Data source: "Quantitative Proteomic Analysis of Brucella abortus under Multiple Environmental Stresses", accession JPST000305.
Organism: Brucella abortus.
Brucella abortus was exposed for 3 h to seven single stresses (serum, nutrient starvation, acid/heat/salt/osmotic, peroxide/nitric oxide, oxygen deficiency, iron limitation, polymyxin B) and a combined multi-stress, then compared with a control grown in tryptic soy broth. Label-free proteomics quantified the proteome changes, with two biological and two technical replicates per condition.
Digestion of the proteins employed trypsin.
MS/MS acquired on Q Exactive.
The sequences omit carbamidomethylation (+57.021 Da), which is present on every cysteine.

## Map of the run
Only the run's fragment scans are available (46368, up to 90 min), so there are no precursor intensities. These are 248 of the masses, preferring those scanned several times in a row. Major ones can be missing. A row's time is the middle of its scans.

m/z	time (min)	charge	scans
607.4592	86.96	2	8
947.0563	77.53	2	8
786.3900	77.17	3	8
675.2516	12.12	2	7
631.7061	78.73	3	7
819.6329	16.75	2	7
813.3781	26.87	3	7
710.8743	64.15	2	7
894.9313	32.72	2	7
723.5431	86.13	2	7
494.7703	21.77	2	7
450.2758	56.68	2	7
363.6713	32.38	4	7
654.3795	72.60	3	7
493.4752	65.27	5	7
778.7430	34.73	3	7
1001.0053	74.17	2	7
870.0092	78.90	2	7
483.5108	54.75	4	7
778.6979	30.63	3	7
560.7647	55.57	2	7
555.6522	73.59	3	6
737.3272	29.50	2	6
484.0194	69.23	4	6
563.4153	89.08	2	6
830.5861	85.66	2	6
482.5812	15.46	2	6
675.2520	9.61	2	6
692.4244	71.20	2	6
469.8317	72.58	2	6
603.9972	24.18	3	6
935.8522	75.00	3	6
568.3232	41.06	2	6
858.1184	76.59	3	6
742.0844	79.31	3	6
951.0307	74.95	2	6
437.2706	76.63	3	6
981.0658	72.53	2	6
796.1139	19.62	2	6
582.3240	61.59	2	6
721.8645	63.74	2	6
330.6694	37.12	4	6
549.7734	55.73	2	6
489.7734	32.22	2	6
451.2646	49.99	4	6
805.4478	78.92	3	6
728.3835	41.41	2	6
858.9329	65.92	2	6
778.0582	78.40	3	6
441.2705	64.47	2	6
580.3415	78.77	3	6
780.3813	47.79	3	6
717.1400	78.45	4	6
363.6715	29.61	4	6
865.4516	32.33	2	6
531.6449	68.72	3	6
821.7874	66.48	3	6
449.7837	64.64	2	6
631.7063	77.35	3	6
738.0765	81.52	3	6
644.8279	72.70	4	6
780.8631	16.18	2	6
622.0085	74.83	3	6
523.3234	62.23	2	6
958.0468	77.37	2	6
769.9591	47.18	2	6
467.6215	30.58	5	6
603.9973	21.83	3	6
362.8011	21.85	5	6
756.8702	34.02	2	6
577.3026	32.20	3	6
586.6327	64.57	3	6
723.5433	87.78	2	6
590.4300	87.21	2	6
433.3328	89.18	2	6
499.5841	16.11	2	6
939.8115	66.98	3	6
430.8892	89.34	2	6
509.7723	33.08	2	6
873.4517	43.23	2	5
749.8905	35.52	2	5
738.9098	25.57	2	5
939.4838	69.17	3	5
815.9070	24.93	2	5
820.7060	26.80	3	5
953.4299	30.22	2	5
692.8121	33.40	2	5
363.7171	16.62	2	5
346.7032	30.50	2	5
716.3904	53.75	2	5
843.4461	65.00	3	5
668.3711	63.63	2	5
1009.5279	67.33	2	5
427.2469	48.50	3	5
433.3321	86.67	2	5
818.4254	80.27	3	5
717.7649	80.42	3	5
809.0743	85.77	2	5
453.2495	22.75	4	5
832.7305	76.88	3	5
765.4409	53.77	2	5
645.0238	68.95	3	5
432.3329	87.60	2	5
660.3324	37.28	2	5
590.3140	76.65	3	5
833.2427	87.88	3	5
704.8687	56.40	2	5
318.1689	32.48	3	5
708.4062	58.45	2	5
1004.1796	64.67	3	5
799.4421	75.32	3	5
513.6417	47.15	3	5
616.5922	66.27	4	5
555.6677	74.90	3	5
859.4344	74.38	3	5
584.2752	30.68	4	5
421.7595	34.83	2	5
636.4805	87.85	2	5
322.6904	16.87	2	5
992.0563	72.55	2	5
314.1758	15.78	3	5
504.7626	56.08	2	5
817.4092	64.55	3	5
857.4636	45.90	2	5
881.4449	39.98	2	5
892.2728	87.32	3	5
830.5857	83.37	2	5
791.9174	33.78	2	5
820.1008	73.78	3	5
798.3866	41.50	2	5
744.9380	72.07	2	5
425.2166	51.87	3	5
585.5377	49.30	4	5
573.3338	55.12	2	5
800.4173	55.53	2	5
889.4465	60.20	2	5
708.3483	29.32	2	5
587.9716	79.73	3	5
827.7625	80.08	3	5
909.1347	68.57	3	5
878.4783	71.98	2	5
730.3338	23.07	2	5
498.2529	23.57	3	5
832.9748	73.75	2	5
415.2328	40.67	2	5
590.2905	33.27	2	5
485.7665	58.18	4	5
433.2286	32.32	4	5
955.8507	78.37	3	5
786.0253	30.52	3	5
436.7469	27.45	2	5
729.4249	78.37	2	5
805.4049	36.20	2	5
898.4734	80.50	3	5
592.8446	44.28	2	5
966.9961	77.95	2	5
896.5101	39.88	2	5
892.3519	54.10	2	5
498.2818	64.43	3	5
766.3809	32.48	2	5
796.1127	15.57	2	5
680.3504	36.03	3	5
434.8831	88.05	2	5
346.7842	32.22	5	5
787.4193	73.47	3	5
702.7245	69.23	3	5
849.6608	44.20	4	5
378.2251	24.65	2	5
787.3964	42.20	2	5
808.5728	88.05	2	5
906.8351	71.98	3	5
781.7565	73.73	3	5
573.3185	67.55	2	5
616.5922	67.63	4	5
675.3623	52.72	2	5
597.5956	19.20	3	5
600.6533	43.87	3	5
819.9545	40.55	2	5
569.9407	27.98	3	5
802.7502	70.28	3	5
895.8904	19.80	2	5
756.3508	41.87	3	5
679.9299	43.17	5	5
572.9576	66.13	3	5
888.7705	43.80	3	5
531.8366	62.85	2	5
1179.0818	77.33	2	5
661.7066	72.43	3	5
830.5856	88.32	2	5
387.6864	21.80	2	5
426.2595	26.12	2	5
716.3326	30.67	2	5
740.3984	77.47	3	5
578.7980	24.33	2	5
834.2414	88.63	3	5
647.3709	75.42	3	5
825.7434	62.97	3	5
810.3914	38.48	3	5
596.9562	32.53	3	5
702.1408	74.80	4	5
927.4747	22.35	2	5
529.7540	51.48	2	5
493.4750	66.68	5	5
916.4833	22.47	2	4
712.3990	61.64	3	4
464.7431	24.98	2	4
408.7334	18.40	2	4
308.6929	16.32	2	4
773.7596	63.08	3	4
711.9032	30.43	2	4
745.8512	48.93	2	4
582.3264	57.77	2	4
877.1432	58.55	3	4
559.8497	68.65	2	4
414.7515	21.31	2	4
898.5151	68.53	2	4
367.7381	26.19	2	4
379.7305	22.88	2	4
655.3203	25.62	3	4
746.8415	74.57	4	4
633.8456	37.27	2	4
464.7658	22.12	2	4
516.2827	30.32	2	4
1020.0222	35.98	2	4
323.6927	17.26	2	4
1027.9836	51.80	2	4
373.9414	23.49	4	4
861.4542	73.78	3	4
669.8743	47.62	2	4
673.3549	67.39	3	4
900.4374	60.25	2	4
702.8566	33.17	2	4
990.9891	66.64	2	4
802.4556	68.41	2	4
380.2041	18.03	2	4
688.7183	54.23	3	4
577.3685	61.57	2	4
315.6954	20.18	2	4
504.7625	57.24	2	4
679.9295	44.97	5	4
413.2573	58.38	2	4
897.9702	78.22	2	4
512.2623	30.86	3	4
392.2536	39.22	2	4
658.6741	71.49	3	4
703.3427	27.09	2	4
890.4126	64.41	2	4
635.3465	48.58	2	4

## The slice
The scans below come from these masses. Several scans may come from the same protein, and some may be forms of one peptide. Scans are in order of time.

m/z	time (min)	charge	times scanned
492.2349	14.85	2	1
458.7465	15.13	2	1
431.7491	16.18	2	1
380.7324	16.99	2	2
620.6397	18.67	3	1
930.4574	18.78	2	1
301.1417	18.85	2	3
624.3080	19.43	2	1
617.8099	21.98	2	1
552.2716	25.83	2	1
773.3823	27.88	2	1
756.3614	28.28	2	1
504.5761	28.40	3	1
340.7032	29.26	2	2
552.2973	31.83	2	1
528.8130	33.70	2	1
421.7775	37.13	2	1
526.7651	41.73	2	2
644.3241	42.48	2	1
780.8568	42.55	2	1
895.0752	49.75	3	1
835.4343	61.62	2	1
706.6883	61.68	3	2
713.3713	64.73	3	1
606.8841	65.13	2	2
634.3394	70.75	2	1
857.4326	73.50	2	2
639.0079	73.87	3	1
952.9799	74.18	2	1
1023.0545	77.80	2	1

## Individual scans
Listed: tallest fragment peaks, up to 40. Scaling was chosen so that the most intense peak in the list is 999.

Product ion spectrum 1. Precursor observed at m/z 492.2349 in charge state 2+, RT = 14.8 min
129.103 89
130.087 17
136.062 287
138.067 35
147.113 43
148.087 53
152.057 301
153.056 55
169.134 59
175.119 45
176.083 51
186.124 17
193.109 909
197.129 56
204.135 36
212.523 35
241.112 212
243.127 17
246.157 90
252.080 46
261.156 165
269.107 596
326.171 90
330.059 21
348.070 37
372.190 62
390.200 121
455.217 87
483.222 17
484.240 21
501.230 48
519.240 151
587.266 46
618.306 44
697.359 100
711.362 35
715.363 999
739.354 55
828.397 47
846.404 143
Match: HMPVEEGGK (confidence 99%)
Source protein: CBS domain protein (BruAb1_1258, Q57CN8)
Interpreted peaks:
mz,ion
129.103,y1-H2O
130.087,y1-NH3
147.113,y1
169.134,int. PV-CO
186.124,y2-H2O
197.129,int. PV
204.135,y2
241.112,a2
261.156,y3
269.107,b2
326.171,int. PVE
372.190,y4-H2O
390.200,y4
455.217,int. PVEE
501.230,y5-H2O
519.240,y5
618.306,y6
697.359,y7-H2O
715.363,y7
828.397,y8-H2O
846.404,y8

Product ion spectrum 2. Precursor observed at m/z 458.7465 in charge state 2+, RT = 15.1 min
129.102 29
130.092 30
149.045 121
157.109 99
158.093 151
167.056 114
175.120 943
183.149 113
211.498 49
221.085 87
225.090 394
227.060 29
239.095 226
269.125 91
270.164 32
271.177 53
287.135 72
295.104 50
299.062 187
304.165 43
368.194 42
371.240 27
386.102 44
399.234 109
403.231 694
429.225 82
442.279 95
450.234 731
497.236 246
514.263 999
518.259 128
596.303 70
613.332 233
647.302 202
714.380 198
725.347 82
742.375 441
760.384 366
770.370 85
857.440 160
Match: RIEDVER (confidence 99%)
Source protein: CBS domain protein (BruAb1_1258, Q57CN8)
Interpreted peaks:
mz,ion
157.109,y1-H2O
158.093,y1-NH3
175.120,y1
287.135,y2-NH3
304.165,y2
371.240,a3
399.234,b3
403.231,y3
450.234,parent-NH3++
497.236,b4-NH3
514.263,b4
518.259,y4
596.303,b5-NH3
613.332,b5
647.302,y5
714.380,a6
725.347,b6-NH3
742.375,b6
760.384,y6

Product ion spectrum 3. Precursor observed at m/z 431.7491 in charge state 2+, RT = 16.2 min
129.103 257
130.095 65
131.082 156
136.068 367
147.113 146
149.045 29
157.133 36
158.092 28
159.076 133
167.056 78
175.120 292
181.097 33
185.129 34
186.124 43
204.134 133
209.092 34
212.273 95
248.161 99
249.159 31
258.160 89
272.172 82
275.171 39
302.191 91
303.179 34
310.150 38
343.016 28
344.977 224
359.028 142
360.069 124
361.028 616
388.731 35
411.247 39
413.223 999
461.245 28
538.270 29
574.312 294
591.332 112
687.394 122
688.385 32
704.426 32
Match: SAIYRPR (confidence 90%)
Source protein: Branched-chain amino acid ABC transporter, permease protein (BruAb2_0025, Q57A57)
Interpreted peaks:
mz,ion
131.082,a2
158.092,y1-NH3
159.076,b2
175.120,y1
272.172,y2
411.247,y3-NH3
574.312,y4-NH3
591.332,b5
687.394,y5-NH3
688.385,b6
704.426,y5

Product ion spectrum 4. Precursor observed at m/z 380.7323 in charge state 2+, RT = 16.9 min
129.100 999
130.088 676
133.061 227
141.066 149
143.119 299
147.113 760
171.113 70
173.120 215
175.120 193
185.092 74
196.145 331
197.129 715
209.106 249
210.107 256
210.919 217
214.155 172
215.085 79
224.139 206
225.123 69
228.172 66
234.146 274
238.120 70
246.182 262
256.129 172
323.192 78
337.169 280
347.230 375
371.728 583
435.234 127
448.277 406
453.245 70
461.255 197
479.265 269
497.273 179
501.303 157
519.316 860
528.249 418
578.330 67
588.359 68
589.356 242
Match: QLATTVK (confidence 98%)
Source protein: Sensor kinase CckA (cckA, P0DOA0)
Interpreted peaks:
mz,ion
130.088,y1-NH3
147.113,y1
214.155,a2
224.139,b2-H2O
225.123,b2-NH3
228.172,y2-H2O
246.182,y2
347.230,y3
371.728,parent-H2O++
448.277,y4
497.273,b5-H2O
501.303,y5-H2O
519.316,y5

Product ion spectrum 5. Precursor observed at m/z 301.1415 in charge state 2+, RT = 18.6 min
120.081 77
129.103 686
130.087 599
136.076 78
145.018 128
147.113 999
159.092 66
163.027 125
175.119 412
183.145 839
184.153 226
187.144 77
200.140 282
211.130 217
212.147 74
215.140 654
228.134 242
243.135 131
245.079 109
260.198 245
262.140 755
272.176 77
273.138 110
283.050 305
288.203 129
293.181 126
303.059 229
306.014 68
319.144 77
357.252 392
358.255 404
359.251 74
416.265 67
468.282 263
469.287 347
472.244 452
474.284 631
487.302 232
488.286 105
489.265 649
Match: unassigned

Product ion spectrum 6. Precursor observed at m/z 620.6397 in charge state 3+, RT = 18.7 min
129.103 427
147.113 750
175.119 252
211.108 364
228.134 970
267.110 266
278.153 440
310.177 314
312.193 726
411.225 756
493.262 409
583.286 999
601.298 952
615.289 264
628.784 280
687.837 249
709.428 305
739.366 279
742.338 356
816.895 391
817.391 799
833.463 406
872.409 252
Match: VQVCHEHHTINQVMK (confidence 90%)
Source protein: CBS domain protein (BruAb1_1258, Q57CN8)
Interpreted peaks:
mz,ion
129.103,y1-H2O
147.113,y1
211.108,b2-NH3
228.134,b2
278.153,y2
310.177,b3-NH3
742.338,b12++
816.895,y13++
833.463,y7
872.409,y14-NH3++

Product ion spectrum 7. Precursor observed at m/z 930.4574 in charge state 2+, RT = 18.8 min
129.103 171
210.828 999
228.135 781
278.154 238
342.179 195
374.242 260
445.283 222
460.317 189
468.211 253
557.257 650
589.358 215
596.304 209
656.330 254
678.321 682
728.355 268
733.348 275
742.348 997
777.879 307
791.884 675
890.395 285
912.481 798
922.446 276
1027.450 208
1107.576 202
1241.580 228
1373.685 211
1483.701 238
Same neutral mass as scan 6, at another charge and at about the same time. Shared peaks include scan 6's b2, b12++ and y2.
Match: VQVCHEHHTINQVMK (confidence 99%)
Source protein: CBS domain protein (BruAb1_1258, Q57CN8)
Interpreted peaks:
mz,ion
129.103,y1-H2O
228.135,b2
278.154,y2
342.179,int. NQV
678.321,b11++
733.348,b12-H2O++
742.348,b12++
791.884,b13++
890.395,b7
1027.450,b8
1107.576,y9
1241.580,b10
1373.685,y11
1483.701,b12

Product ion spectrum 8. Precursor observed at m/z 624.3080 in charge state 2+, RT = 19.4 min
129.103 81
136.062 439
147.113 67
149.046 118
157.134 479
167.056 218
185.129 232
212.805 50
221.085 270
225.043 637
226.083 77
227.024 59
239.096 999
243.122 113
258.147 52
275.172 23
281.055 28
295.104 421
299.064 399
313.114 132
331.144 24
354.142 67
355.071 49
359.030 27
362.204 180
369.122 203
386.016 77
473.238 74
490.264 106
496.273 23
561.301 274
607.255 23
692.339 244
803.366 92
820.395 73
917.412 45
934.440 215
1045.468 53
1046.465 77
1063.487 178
Match: ALENQMAQSQK (confidence 99%)
Source protein: Sensor kinase CckA (cckA, P0DOA0)
Interpreted peaks:
mz,ion
129.103,y1-H2O
147.113,y1
157.134,a2
185.129,b2
258.147,y2-NH3
275.172,y2
331.144,int. QMA
362.204,y3
473.238,y4-NH3
490.264,y4
561.301,y5
692.339,y6
803.366,y7-NH3
820.395,y7
917.412,y8-NH3
934.440,y8
1045.468,y9-H2O
1046.465,y9-NH3
1063.487,y9

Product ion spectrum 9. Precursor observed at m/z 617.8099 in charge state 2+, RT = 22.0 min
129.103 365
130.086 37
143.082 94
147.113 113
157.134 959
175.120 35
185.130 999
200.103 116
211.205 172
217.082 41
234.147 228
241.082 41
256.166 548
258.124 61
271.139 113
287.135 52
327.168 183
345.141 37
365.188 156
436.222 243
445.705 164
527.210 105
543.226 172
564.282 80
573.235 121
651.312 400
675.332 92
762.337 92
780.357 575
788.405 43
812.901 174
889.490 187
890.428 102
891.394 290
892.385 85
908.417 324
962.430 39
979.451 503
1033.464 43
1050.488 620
Match: ALAAQESQAMSK (confidence 99%)
Source protein: CBS domain protein (BruAb1_1258, Q57CN8)
Interpreted peaks:
mz,ion
129.103,y1-H2O
130.086,y1-NH3
143.082,int. AA
147.113,y1
157.134,a2
185.130,b2
200.103,int. AQ
217.082,int. ES
234.147,y2
256.166,b3
271.139,int. AAQ
287.135,int. SQA
345.141,int. QES
365.188,y3
436.222,y4
445.705,y8-H2O++
564.282,y5
651.312,y6
780.357,y7
891.394,y8-NH3
908.417,y8
962.430,y9-NH3
979.451,y9
1033.464,y10-NH3
1050.488,y10

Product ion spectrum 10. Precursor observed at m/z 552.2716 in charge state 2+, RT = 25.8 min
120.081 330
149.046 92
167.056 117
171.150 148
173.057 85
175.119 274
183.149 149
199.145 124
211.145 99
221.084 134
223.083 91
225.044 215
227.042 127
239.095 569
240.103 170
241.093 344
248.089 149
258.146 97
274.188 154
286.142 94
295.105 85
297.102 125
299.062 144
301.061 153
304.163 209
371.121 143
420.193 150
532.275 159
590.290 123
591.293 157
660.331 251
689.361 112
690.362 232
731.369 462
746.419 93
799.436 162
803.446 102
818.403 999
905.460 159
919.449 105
Match: DGLSAQEEVR (confidence 99%)
Source protein: Sensor kinase CckA (cckA, P0DOA0)
Interpreted peaks:
mz,ion
173.057,b2
175.119,y1
258.146,a3
274.188,y2
286.142,b3
532.275,y4
660.331,y5
731.369,y6
818.403,y7

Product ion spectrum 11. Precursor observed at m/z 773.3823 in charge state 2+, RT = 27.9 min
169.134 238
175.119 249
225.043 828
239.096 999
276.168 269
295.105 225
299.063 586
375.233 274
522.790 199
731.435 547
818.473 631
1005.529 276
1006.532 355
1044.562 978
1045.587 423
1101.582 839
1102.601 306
Match: TN(deam)GGNGPESGTVVVTR (confidence 75%) or TNGGN(deam)GPESGTVVVTR (confidence 15%)
Source protein: ATP-dependent Clp protease adapter protein ClpS (clpS, Q57CW9)
Interpreted peaks (top candidate):
mz,ion
175.119,y1
276.168,y2
375.233,y3
522.790,y10++
731.435,y7
818.473,y8
1044.562,y10
1101.582,y11

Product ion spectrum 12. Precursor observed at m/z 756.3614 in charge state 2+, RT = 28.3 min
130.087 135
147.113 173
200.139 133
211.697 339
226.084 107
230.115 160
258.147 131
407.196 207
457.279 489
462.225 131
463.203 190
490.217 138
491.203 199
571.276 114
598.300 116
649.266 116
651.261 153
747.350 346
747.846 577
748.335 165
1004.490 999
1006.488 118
Match: QNQHPLQCVMEK (confidence 90%)
Source protein: ATP-dependent Clp protease adapter protein ClpS (clpS, Q57CW9)
Interpreted peaks:
mz,ion
130.087,y1-NH3
147.113,y1
226.084,b2-NH3
258.147,y2-H2O
407.196,y3
490.217,b4-H2O
491.203,b4-NH3
571.276,y9++
598.300,int. PLQCV
649.266,y5-NH3
747.350,parent-H2O++
747.846,parent-NH3++
1004.490,y8

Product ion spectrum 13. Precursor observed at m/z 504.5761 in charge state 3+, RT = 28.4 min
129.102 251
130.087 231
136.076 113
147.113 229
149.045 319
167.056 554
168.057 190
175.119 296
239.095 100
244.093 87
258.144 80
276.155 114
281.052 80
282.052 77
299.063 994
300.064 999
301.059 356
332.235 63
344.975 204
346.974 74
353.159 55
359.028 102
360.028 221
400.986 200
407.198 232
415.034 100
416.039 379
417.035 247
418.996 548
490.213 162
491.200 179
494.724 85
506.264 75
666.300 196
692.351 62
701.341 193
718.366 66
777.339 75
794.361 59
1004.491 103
The same neutral mass as scan 12, in a different charge state and at about the same time. The peaks in common include scan 12's y1, y3 and y8.
Match: QNQHPLQCVMEK (confidence 99%)
Source protein: ATP-dependent Clp protease adapter protein ClpS (clpS, Q57CW9)
Interpreted peaks:
mz,ion
129.102,y1-H2O
130.087,y1-NH3
147.113,y1
258.144,y2-H2O
276.155,y2
353.159,b3-H2O
407.198,y3
490.213,b4-H2O
491.200,b4-NH3
494.724,b8-H2O++
506.264,y4
666.300,y5
701.341,b6-NH3
718.366,b6
777.339,y6-NH3
794.361,y6
1004.491,y8

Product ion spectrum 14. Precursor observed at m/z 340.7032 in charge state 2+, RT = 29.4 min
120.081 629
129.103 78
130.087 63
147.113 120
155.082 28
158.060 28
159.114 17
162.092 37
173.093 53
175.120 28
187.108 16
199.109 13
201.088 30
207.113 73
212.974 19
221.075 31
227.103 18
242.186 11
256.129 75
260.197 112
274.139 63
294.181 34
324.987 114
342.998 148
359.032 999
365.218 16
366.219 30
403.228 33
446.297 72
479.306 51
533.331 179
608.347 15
Match: no peptide assigned

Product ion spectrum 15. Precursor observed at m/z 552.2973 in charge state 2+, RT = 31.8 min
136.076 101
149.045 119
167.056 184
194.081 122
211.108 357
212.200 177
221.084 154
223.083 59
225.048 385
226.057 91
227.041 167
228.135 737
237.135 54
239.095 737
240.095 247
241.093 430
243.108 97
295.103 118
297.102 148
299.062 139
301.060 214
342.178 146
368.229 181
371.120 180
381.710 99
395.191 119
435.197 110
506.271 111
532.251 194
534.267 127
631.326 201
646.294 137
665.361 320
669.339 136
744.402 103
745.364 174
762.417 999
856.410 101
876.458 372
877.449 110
Match: VQNPPAEHVI (confidence 90%)
Source protein: Bcr/CflA family efflux transporter (BruAb1_0846, Q57DS2)
Interpreted peaks:
mz,ion
211.108,b2-NH3
228.135,b2
342.178,b3
368.229,y3
381.710,y7++
395.191,int. PPAE
435.197,int. PAEH
532.251,int. PPAEH
534.267,int. PAEHV
665.361,y6
744.402,y7-H2O
762.417,y7
876.458,y8

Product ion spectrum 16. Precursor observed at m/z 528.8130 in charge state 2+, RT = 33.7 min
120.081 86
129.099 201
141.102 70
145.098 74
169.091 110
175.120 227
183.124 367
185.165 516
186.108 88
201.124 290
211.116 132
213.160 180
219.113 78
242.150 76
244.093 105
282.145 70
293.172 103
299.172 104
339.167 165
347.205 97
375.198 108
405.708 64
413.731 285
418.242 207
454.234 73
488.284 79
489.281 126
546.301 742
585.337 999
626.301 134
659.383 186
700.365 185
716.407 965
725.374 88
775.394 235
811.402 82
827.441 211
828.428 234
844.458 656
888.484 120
Match: VLQGLGAAATR (confidence 99%)
Source protein: Bcr/CflA family efflux transporter (BruAb1_0846, Q57DS2)
Interpreted peaks:
mz,ion
175.120,y1
185.165,a2
213.160,b2
242.150,int. LQ
299.172,int. LQG
347.205,y3
413.731,y9-H2O++
418.242,y4
489.281,y5
546.301,y6
659.383,y7
716.407,y8
827.441,y9-NH3
844.458,y9
Another precursor seems to contribute: EVQDPLAER, 2+, precursor 528.77. Ions: y3 375.198, y4 488.284, y5 585.337, y6 700.365, y7 828.428

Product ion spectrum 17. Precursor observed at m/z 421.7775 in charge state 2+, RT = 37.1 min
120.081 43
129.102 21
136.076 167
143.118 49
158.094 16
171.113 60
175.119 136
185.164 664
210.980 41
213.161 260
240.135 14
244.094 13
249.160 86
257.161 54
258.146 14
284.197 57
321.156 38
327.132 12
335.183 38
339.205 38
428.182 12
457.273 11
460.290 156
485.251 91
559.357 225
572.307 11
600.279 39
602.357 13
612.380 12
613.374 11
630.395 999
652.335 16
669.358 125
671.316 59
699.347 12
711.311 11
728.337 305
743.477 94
Match: VIAVSVVR (confidence 99%)
Source protein: Bcr/CflA family efflux transporter (BruAb1_0846, Q57DS2)
Interpreted peaks:
mz,ion
158.094,y1-NH3
175.119,y1
185.164,a2
213.161,b2
240.135,int. AVS-H2O
257.161,y2-NH3
258.146,int. AVS
284.197,b3
460.290,y4
559.357,y5
612.380,y6-H2O
613.374,y6-NH3
630.395,y6
743.477,y7
Another precursor seems to contribute: IGADFYR, 2+, precursor 421.21. Ions: b2 171.113, y3 485.251, y4 600.279, y5 671.316, y6 728.337

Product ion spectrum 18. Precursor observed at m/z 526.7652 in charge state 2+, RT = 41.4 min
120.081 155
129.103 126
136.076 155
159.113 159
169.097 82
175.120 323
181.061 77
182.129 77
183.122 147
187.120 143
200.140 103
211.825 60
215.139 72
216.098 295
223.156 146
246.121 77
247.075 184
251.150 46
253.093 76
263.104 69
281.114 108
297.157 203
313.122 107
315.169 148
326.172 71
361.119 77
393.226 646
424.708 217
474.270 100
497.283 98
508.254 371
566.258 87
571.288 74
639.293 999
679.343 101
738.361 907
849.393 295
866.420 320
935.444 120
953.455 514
Match: VSQVMDFAR (confidence 99%)
Source protein: ATP-dependent Clp protease adapter protein ClpS (clpS, Q57CW9)
Interpreted peaks:
mz,ion
120.081,imm F
159.113,a2
169.097,b2-H2O
175.120,y1
216.098,int. SQ
247.075,int. MD
263.104,int. DF
297.157,b3-H2O
315.169,b3
393.226,y3
424.708,y7-H2O++
508.254,y4
639.293,y5
738.361,y6
849.393,y7-NH3
866.420,y7
935.444,y8-H2O
953.455,y8

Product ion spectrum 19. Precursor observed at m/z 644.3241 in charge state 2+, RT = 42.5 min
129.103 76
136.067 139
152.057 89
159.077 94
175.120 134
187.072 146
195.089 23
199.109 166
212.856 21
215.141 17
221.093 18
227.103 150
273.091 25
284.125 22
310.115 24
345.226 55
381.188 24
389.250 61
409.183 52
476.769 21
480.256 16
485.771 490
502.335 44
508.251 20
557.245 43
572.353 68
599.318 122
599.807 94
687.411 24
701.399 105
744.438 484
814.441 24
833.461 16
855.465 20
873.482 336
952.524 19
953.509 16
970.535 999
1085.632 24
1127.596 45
Match: DAMPEGGQITLR (confidence 99%)
Source protein: Sensor kinase CckA (cckA, P0DOA0)
Interpreted peaks:
mz,ion
159.077,a2
175.120,y1
187.072,b2
199.109,int. PE-CO
215.141,int. IT
227.103,int. PE
284.125,int. PEG
389.250,y3
476.769,y9-H2O++
485.771,y9++
502.335,y4
687.411,y6
744.438,y7
855.465,y8-H2O
873.482,y8
952.524,y9-H2O
953.509,y9-NH3
970.535,y9

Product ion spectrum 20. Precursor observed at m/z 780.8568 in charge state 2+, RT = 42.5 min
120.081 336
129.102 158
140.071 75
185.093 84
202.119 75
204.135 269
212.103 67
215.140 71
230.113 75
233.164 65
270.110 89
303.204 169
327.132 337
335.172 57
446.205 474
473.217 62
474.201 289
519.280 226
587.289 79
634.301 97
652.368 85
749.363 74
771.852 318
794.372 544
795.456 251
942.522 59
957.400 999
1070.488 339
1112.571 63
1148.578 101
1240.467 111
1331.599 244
Match: QTGGFIYCDSEVGK (confidence 99%)
Source protein: Sensor kinase CckA (cckA, P0DOA0)
Interpreted peaks:
mz,ion
120.081,imm F
129.102,y1-H2O
202.119,a2
204.135,y2
212.103,b2-H2O
230.113,b2
270.110,b3-NH3
303.204,y3
327.132,b4-NH3
473.217,b5-H2O
474.201,b5-NH3
519.280,y5
587.289,b6-NH3
634.301,y6
749.363,b7-H2O
771.852,parent-H2O++
957.400,y8
1070.488,y9
1331.599,y12

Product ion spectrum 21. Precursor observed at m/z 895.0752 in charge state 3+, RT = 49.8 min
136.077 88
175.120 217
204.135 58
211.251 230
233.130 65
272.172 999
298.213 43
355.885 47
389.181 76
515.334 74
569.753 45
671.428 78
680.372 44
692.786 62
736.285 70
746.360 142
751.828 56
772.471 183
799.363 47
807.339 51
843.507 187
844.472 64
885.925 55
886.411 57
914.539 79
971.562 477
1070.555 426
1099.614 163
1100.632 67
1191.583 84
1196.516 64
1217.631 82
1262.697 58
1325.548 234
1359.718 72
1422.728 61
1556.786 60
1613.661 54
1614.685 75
Match: SDHQDLAHSFMDTQPEGTVISDPR (confidence 60%)
Source protein: Sensor kinase CckA (cckA, P0DOA0), if the peptide is right
Interpreted peaks:
mz,ion
175.120,y1
272.172,y2
569.753,b10++
692.786,b12++
807.339,b14++
1070.555,y10
1613.661,b14
Another precursor seems to contribute: MESHNHPSYIEPYQGAATGVGGILR, 3+, precursor 895.44. Ions: y5 515.334, b6 736.285, y8 772.471, y9 843.507, y10 914.539, y11 971.562, b10 1196.516, y13 1262.697

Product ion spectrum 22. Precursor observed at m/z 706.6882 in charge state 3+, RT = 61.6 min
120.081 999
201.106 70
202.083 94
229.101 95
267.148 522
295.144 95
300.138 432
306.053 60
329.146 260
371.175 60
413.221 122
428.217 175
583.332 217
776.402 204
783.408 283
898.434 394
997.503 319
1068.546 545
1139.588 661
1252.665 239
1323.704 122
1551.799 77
Match: FFNSAPMAIAAVDAEGHTLR (confidence 99%)
Source protein: Sensor kinase CckA (cckA, P0DOA0)
Interpreted peaks:
mz,ion
120.081,imm F
201.106,int. PM-CO
202.083,int. NS
229.101,int. PM
267.148,a2
295.144,b2
300.138,int. APM
371.175,int. APMA
413.221,int. PMAI
583.332,y5
776.402,y15++
783.408,y7
898.434,y8
997.503,y9
1068.546,y10
1139.588,y11
1252.665,y12
1323.704,y13
1551.799,y15

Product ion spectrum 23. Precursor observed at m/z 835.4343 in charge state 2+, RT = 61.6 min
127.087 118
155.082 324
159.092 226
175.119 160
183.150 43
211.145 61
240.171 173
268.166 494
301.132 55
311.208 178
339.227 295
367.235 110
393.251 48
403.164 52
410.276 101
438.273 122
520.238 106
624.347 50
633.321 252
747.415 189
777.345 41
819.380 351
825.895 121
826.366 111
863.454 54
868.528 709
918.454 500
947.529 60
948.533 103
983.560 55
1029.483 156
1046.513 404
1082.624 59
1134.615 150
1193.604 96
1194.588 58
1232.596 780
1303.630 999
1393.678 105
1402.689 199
Match: GPLVAWQVADISEER (confidence 99%)
Source protein: Sensor kinase CckA (cckA, P0DOA0)
Interpreted peaks:
mz,ion
127.087,a2
155.082,b2
159.092,imm W
175.119,y1
183.150,int. PL-CO
211.145,int. PL
240.171,a3
268.166,b3
367.235,b4
410.276,a5
438.273,b5
520.238,y4
624.347,b6
633.321,y5
819.380,y7
918.454,y8
1029.483,y9-NH3
1046.513,y9
1232.596,y10
1303.630,y11
1402.689,y12
Another precursor seems to contribute: WDTAIVDPPVVITSR, 2+, precursor 834.96. Ions: b3 403.164, y8 868.528, y9 983.560, y10 1082.624

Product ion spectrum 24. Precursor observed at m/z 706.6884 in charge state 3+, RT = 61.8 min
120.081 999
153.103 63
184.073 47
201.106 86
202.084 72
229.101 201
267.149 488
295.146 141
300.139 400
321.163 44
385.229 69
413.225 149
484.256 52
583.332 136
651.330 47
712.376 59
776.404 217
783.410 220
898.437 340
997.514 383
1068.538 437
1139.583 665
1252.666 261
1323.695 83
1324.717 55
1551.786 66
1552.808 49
Same precursor as scan 22 and at about the same time. Recurring here: scan 22's y8, y9, y10, y11, y12, y13, y15 and y15++.
Match: FFNSAPMAIAAVDAEGHTLR (confidence 99%)
Source protein: Sensor kinase CckA (cckA, P0DOA0)
Interpreted peaks:
mz,ion
120.081,imm F
184.073,int. NS-H2O
201.106,int. PM-CO
202.084,int. NS
229.101,int. PM
267.149,a2
295.146,b2
300.139,int. APM
413.225,int. PMAI
484.256,int. PMAIA
583.332,y5
712.376,y6
776.404,y15++
783.410,y7
898.437,y8
997.514,y9
1068.538,y10
1139.583,y11
1252.666,y12
1323.695,y13
1551.786,y15

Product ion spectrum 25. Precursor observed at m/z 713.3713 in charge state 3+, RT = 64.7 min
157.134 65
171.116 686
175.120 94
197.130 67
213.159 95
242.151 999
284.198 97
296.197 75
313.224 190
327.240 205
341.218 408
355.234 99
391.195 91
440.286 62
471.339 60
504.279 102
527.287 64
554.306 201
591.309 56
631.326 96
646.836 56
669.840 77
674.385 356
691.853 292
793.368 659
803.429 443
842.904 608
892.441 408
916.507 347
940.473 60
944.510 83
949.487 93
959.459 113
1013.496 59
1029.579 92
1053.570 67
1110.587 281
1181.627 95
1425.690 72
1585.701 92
Match: IGALVVCDEAGHIEGILSER (confidence 99%)
Source protein: CBS domain protein (BruAb1_1258, Q57CN8)
Interpreted peaks:
mz,ion
175.120,y1
213.159,int. LV
242.151,b3
284.198,int. ALV
327.240,a4
341.218,int. GALV
355.234,b4
391.195,y3
504.279,y4
527.287,y9++
591.309,y11++
646.836,y12-H2O++
674.385,y6
793.368,y14++
803.429,y7
842.904,y15++
892.441,y16++
916.507,y8
940.473,y17-NH3++
1053.570,y9
1110.587,y10
1181.627,y11
1425.690,y13

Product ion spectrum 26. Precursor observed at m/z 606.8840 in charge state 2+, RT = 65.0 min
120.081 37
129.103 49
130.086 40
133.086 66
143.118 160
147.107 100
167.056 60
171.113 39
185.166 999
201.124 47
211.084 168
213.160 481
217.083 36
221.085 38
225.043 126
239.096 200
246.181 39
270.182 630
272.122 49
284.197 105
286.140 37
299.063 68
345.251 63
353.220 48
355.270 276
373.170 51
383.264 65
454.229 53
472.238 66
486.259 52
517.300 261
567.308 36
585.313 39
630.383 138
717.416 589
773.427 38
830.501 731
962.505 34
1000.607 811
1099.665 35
Match: LVGIISIGDVVK (confidence 99%)
Source protein: CBS domain protein (BruAb1_1258, Q57CN8)
Interpreted peaks:
mz,ion
129.103,y1-H2O
130.086,y1-NH3
143.118,int. GI-CO
171.113,int. GI
185.166,a2
201.124,int. IS
213.160,b2
246.181,y2
270.182,b3
272.122,int. GDV
284.197,int. GII
286.140,int. IGD
345.251,y3
355.270,a4
373.170,int. SIGD
383.264,b4
517.300,y5
630.383,y6
717.416,y7
830.501,y8
1000.607,y10
1099.665,y11

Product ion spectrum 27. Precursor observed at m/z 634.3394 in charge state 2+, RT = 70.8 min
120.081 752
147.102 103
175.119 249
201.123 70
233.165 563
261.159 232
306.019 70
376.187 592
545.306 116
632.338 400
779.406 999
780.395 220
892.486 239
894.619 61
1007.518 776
Match: FLDIFSGVVDR (confidence 99%)
Source protein: Sensor kinase CckA (cckA, P0DOA0)
Interpreted peaks:
mz,ion
120.081,imm F
175.119,y1
233.165,a2
261.159,b2
376.187,b3
545.306,y5
632.338,y6
779.406,y7
780.395,b7
892.486,y8
1007.518,y9

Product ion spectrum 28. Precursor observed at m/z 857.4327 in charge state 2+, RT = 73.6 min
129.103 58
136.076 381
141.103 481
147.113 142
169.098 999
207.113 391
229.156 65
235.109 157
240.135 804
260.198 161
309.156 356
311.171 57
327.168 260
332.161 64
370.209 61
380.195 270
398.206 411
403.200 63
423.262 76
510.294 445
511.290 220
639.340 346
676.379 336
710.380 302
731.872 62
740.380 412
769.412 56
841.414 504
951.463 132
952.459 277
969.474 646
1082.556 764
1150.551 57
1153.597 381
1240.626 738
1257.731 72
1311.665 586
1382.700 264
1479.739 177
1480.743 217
Match: none found

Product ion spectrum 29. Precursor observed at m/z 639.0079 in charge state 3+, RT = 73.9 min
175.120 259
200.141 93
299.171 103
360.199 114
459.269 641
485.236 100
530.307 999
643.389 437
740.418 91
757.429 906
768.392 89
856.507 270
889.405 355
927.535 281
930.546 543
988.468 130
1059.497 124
Match: ADLGQFEQVAVNLAVNAR (confidence 99%)
Source protein: Sensor kinase CckA (cckA, P0DOA0)
Interpreted peaks:
mz,ion
175.120,y1
299.171,int. LGQ
360.199,y3
459.269,y4
485.236,b5
530.307,y5
643.389,y6
740.418,y7-NH3
757.429,y7
856.507,y8
889.405,b8
927.535,y9
988.468,b9
1059.497,b10

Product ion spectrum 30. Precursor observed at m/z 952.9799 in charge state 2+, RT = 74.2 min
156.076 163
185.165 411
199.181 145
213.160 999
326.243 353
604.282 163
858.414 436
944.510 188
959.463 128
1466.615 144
Match: VLLLNDDYTPMEFVVH (confidence 90%)
Source protein: ATP-dependent Clp protease adapter protein ClpS (clpS, Q57CW9)
Interpreted peaks:
mz,ion
156.076,y1
185.165,a2
213.160,b2
326.243,b3
604.282,int. PMEFV
858.414,y7
959.463,y8
1466.615,y12

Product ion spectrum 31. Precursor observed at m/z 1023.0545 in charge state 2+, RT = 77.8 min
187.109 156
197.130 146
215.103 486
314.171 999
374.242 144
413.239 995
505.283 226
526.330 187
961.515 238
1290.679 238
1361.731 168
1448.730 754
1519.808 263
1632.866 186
Match: DVVVIASADTLSQAVAMLNK (confidence 99%)
Source protein: CBS domain protein (BruAb1_1258, Q57CN8)
Interpreted peaks:
mz,ion
187.109,a2
215.103,b2
314.171,b3
374.242,y3
413.239,b4
505.283,y4
526.330,b5
961.515,y9
1290.679,y12
1361.731,y13
1448.730,y14
1519.808,y15
1632.866,y16

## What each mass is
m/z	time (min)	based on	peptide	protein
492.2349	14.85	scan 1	HMPVEEGGK	CBS domain protein (Q57CN8)
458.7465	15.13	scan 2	RIEDVER	CBS domain protein (Q57CN8)
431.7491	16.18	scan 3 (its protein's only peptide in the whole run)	SAIYRPR	Branched-chain amino acid ABC transporter, permease protein (Q57A57) (rests on one peptide)
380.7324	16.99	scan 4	QLATTVK	cckA
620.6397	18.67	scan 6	VQVCHEHHTINQVMK	CBS domain protein (Q57CN8)
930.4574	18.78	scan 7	VQVCHEHHTINQVMK	CBS domain protein (Q57CN8)
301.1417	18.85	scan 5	unlabelled	-
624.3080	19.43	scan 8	ALENQMAQSQK	cckA
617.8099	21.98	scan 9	ALAAQESQAMSK	CBS domain protein (Q57CN8)
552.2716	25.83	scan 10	DGLSAQEEVR	cckA
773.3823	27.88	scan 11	TN(deam)GGNGPESGTVVVTR (uncertain)	clpS
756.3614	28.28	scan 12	QNQHPLQCVMEK	clpS
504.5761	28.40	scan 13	QNQHPLQCVMEK	clpS
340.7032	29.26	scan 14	unlabelled	-
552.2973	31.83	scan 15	VQNPPAEHVI	Bcr/CflA family efflux transporter (Q57DS2)
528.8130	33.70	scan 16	VLQGLGAAATR	Bcr/CflA family efflux transporter (Q57DS2)
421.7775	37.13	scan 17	VIAVSVVR	Bcr/CflA family efflux transporter (Q57DS2)
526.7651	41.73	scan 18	VSQVMDFAR	clpS
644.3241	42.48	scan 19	DAMPEGGQITLR	cckA
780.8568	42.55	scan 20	QTGGFIYCDSEVGK	cckA
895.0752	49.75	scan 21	SDHQDLAHSFMDTQPEGTVISDPR (uncertain)	cckA, if the peptide is right
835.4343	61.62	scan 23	GPLVAWQVADISEER	cckA
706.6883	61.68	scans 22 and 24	FFNSAPMAIAAVDAEGHTLR	cckA
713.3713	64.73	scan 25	IGALVVCDEAGHIEGILSER	CBS domain protein (Q57CN8)
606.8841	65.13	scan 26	LVGIISIGDVVK	CBS domain protein (Q57CN8)
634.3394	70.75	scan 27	FLDIFSGVVDR	cckA
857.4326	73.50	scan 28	unlabelled	-
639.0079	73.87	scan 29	ADLGQFEQVAVNLAVNAR	cckA
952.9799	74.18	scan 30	VLLLNDDYTPMEFVVH	clpS
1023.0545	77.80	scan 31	DVVVIASADTLSQAVAMLNK	CBS domain protein (Q57CN8)

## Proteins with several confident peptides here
- Scans 1, 2, 6, 7, 9, 25, 26 and 31: 7 peptides of CBS domain protein (BruAb1_1258, Q57CN8). These scans cover residues 13-32, 35-54, 59-70, 80-94, 103-123 and 125-131 of its 143 residues.
- Scans 4, 8, 10, 19, 20, 22, 23, 24, 27 and 29: 9 peptides of Sensor kinase CckA (cckA, P0DOA0). These scans cover residues 240-249, 282-296, 439-458, 463-473, 554-564, 674-703, 772-785 and 932-938 of its 945 residues. Scan 21 may belong here too.
- Scans 11, 12, 13, 18 and 30: 4 peptides of ATP-dependent Clp protease adapter protein ClpS (clpS, Q57CW9). These scans cover residues 32-47, 60-75 and 115-135 of its 136 residues.
- Scans 15, 16 and 17: 3 peptides of Bcr/CflA family efflux transporter (BruAb1_0846, Q57DS2). These scans cover residues 118-136 and 412-421 of its 421 residues.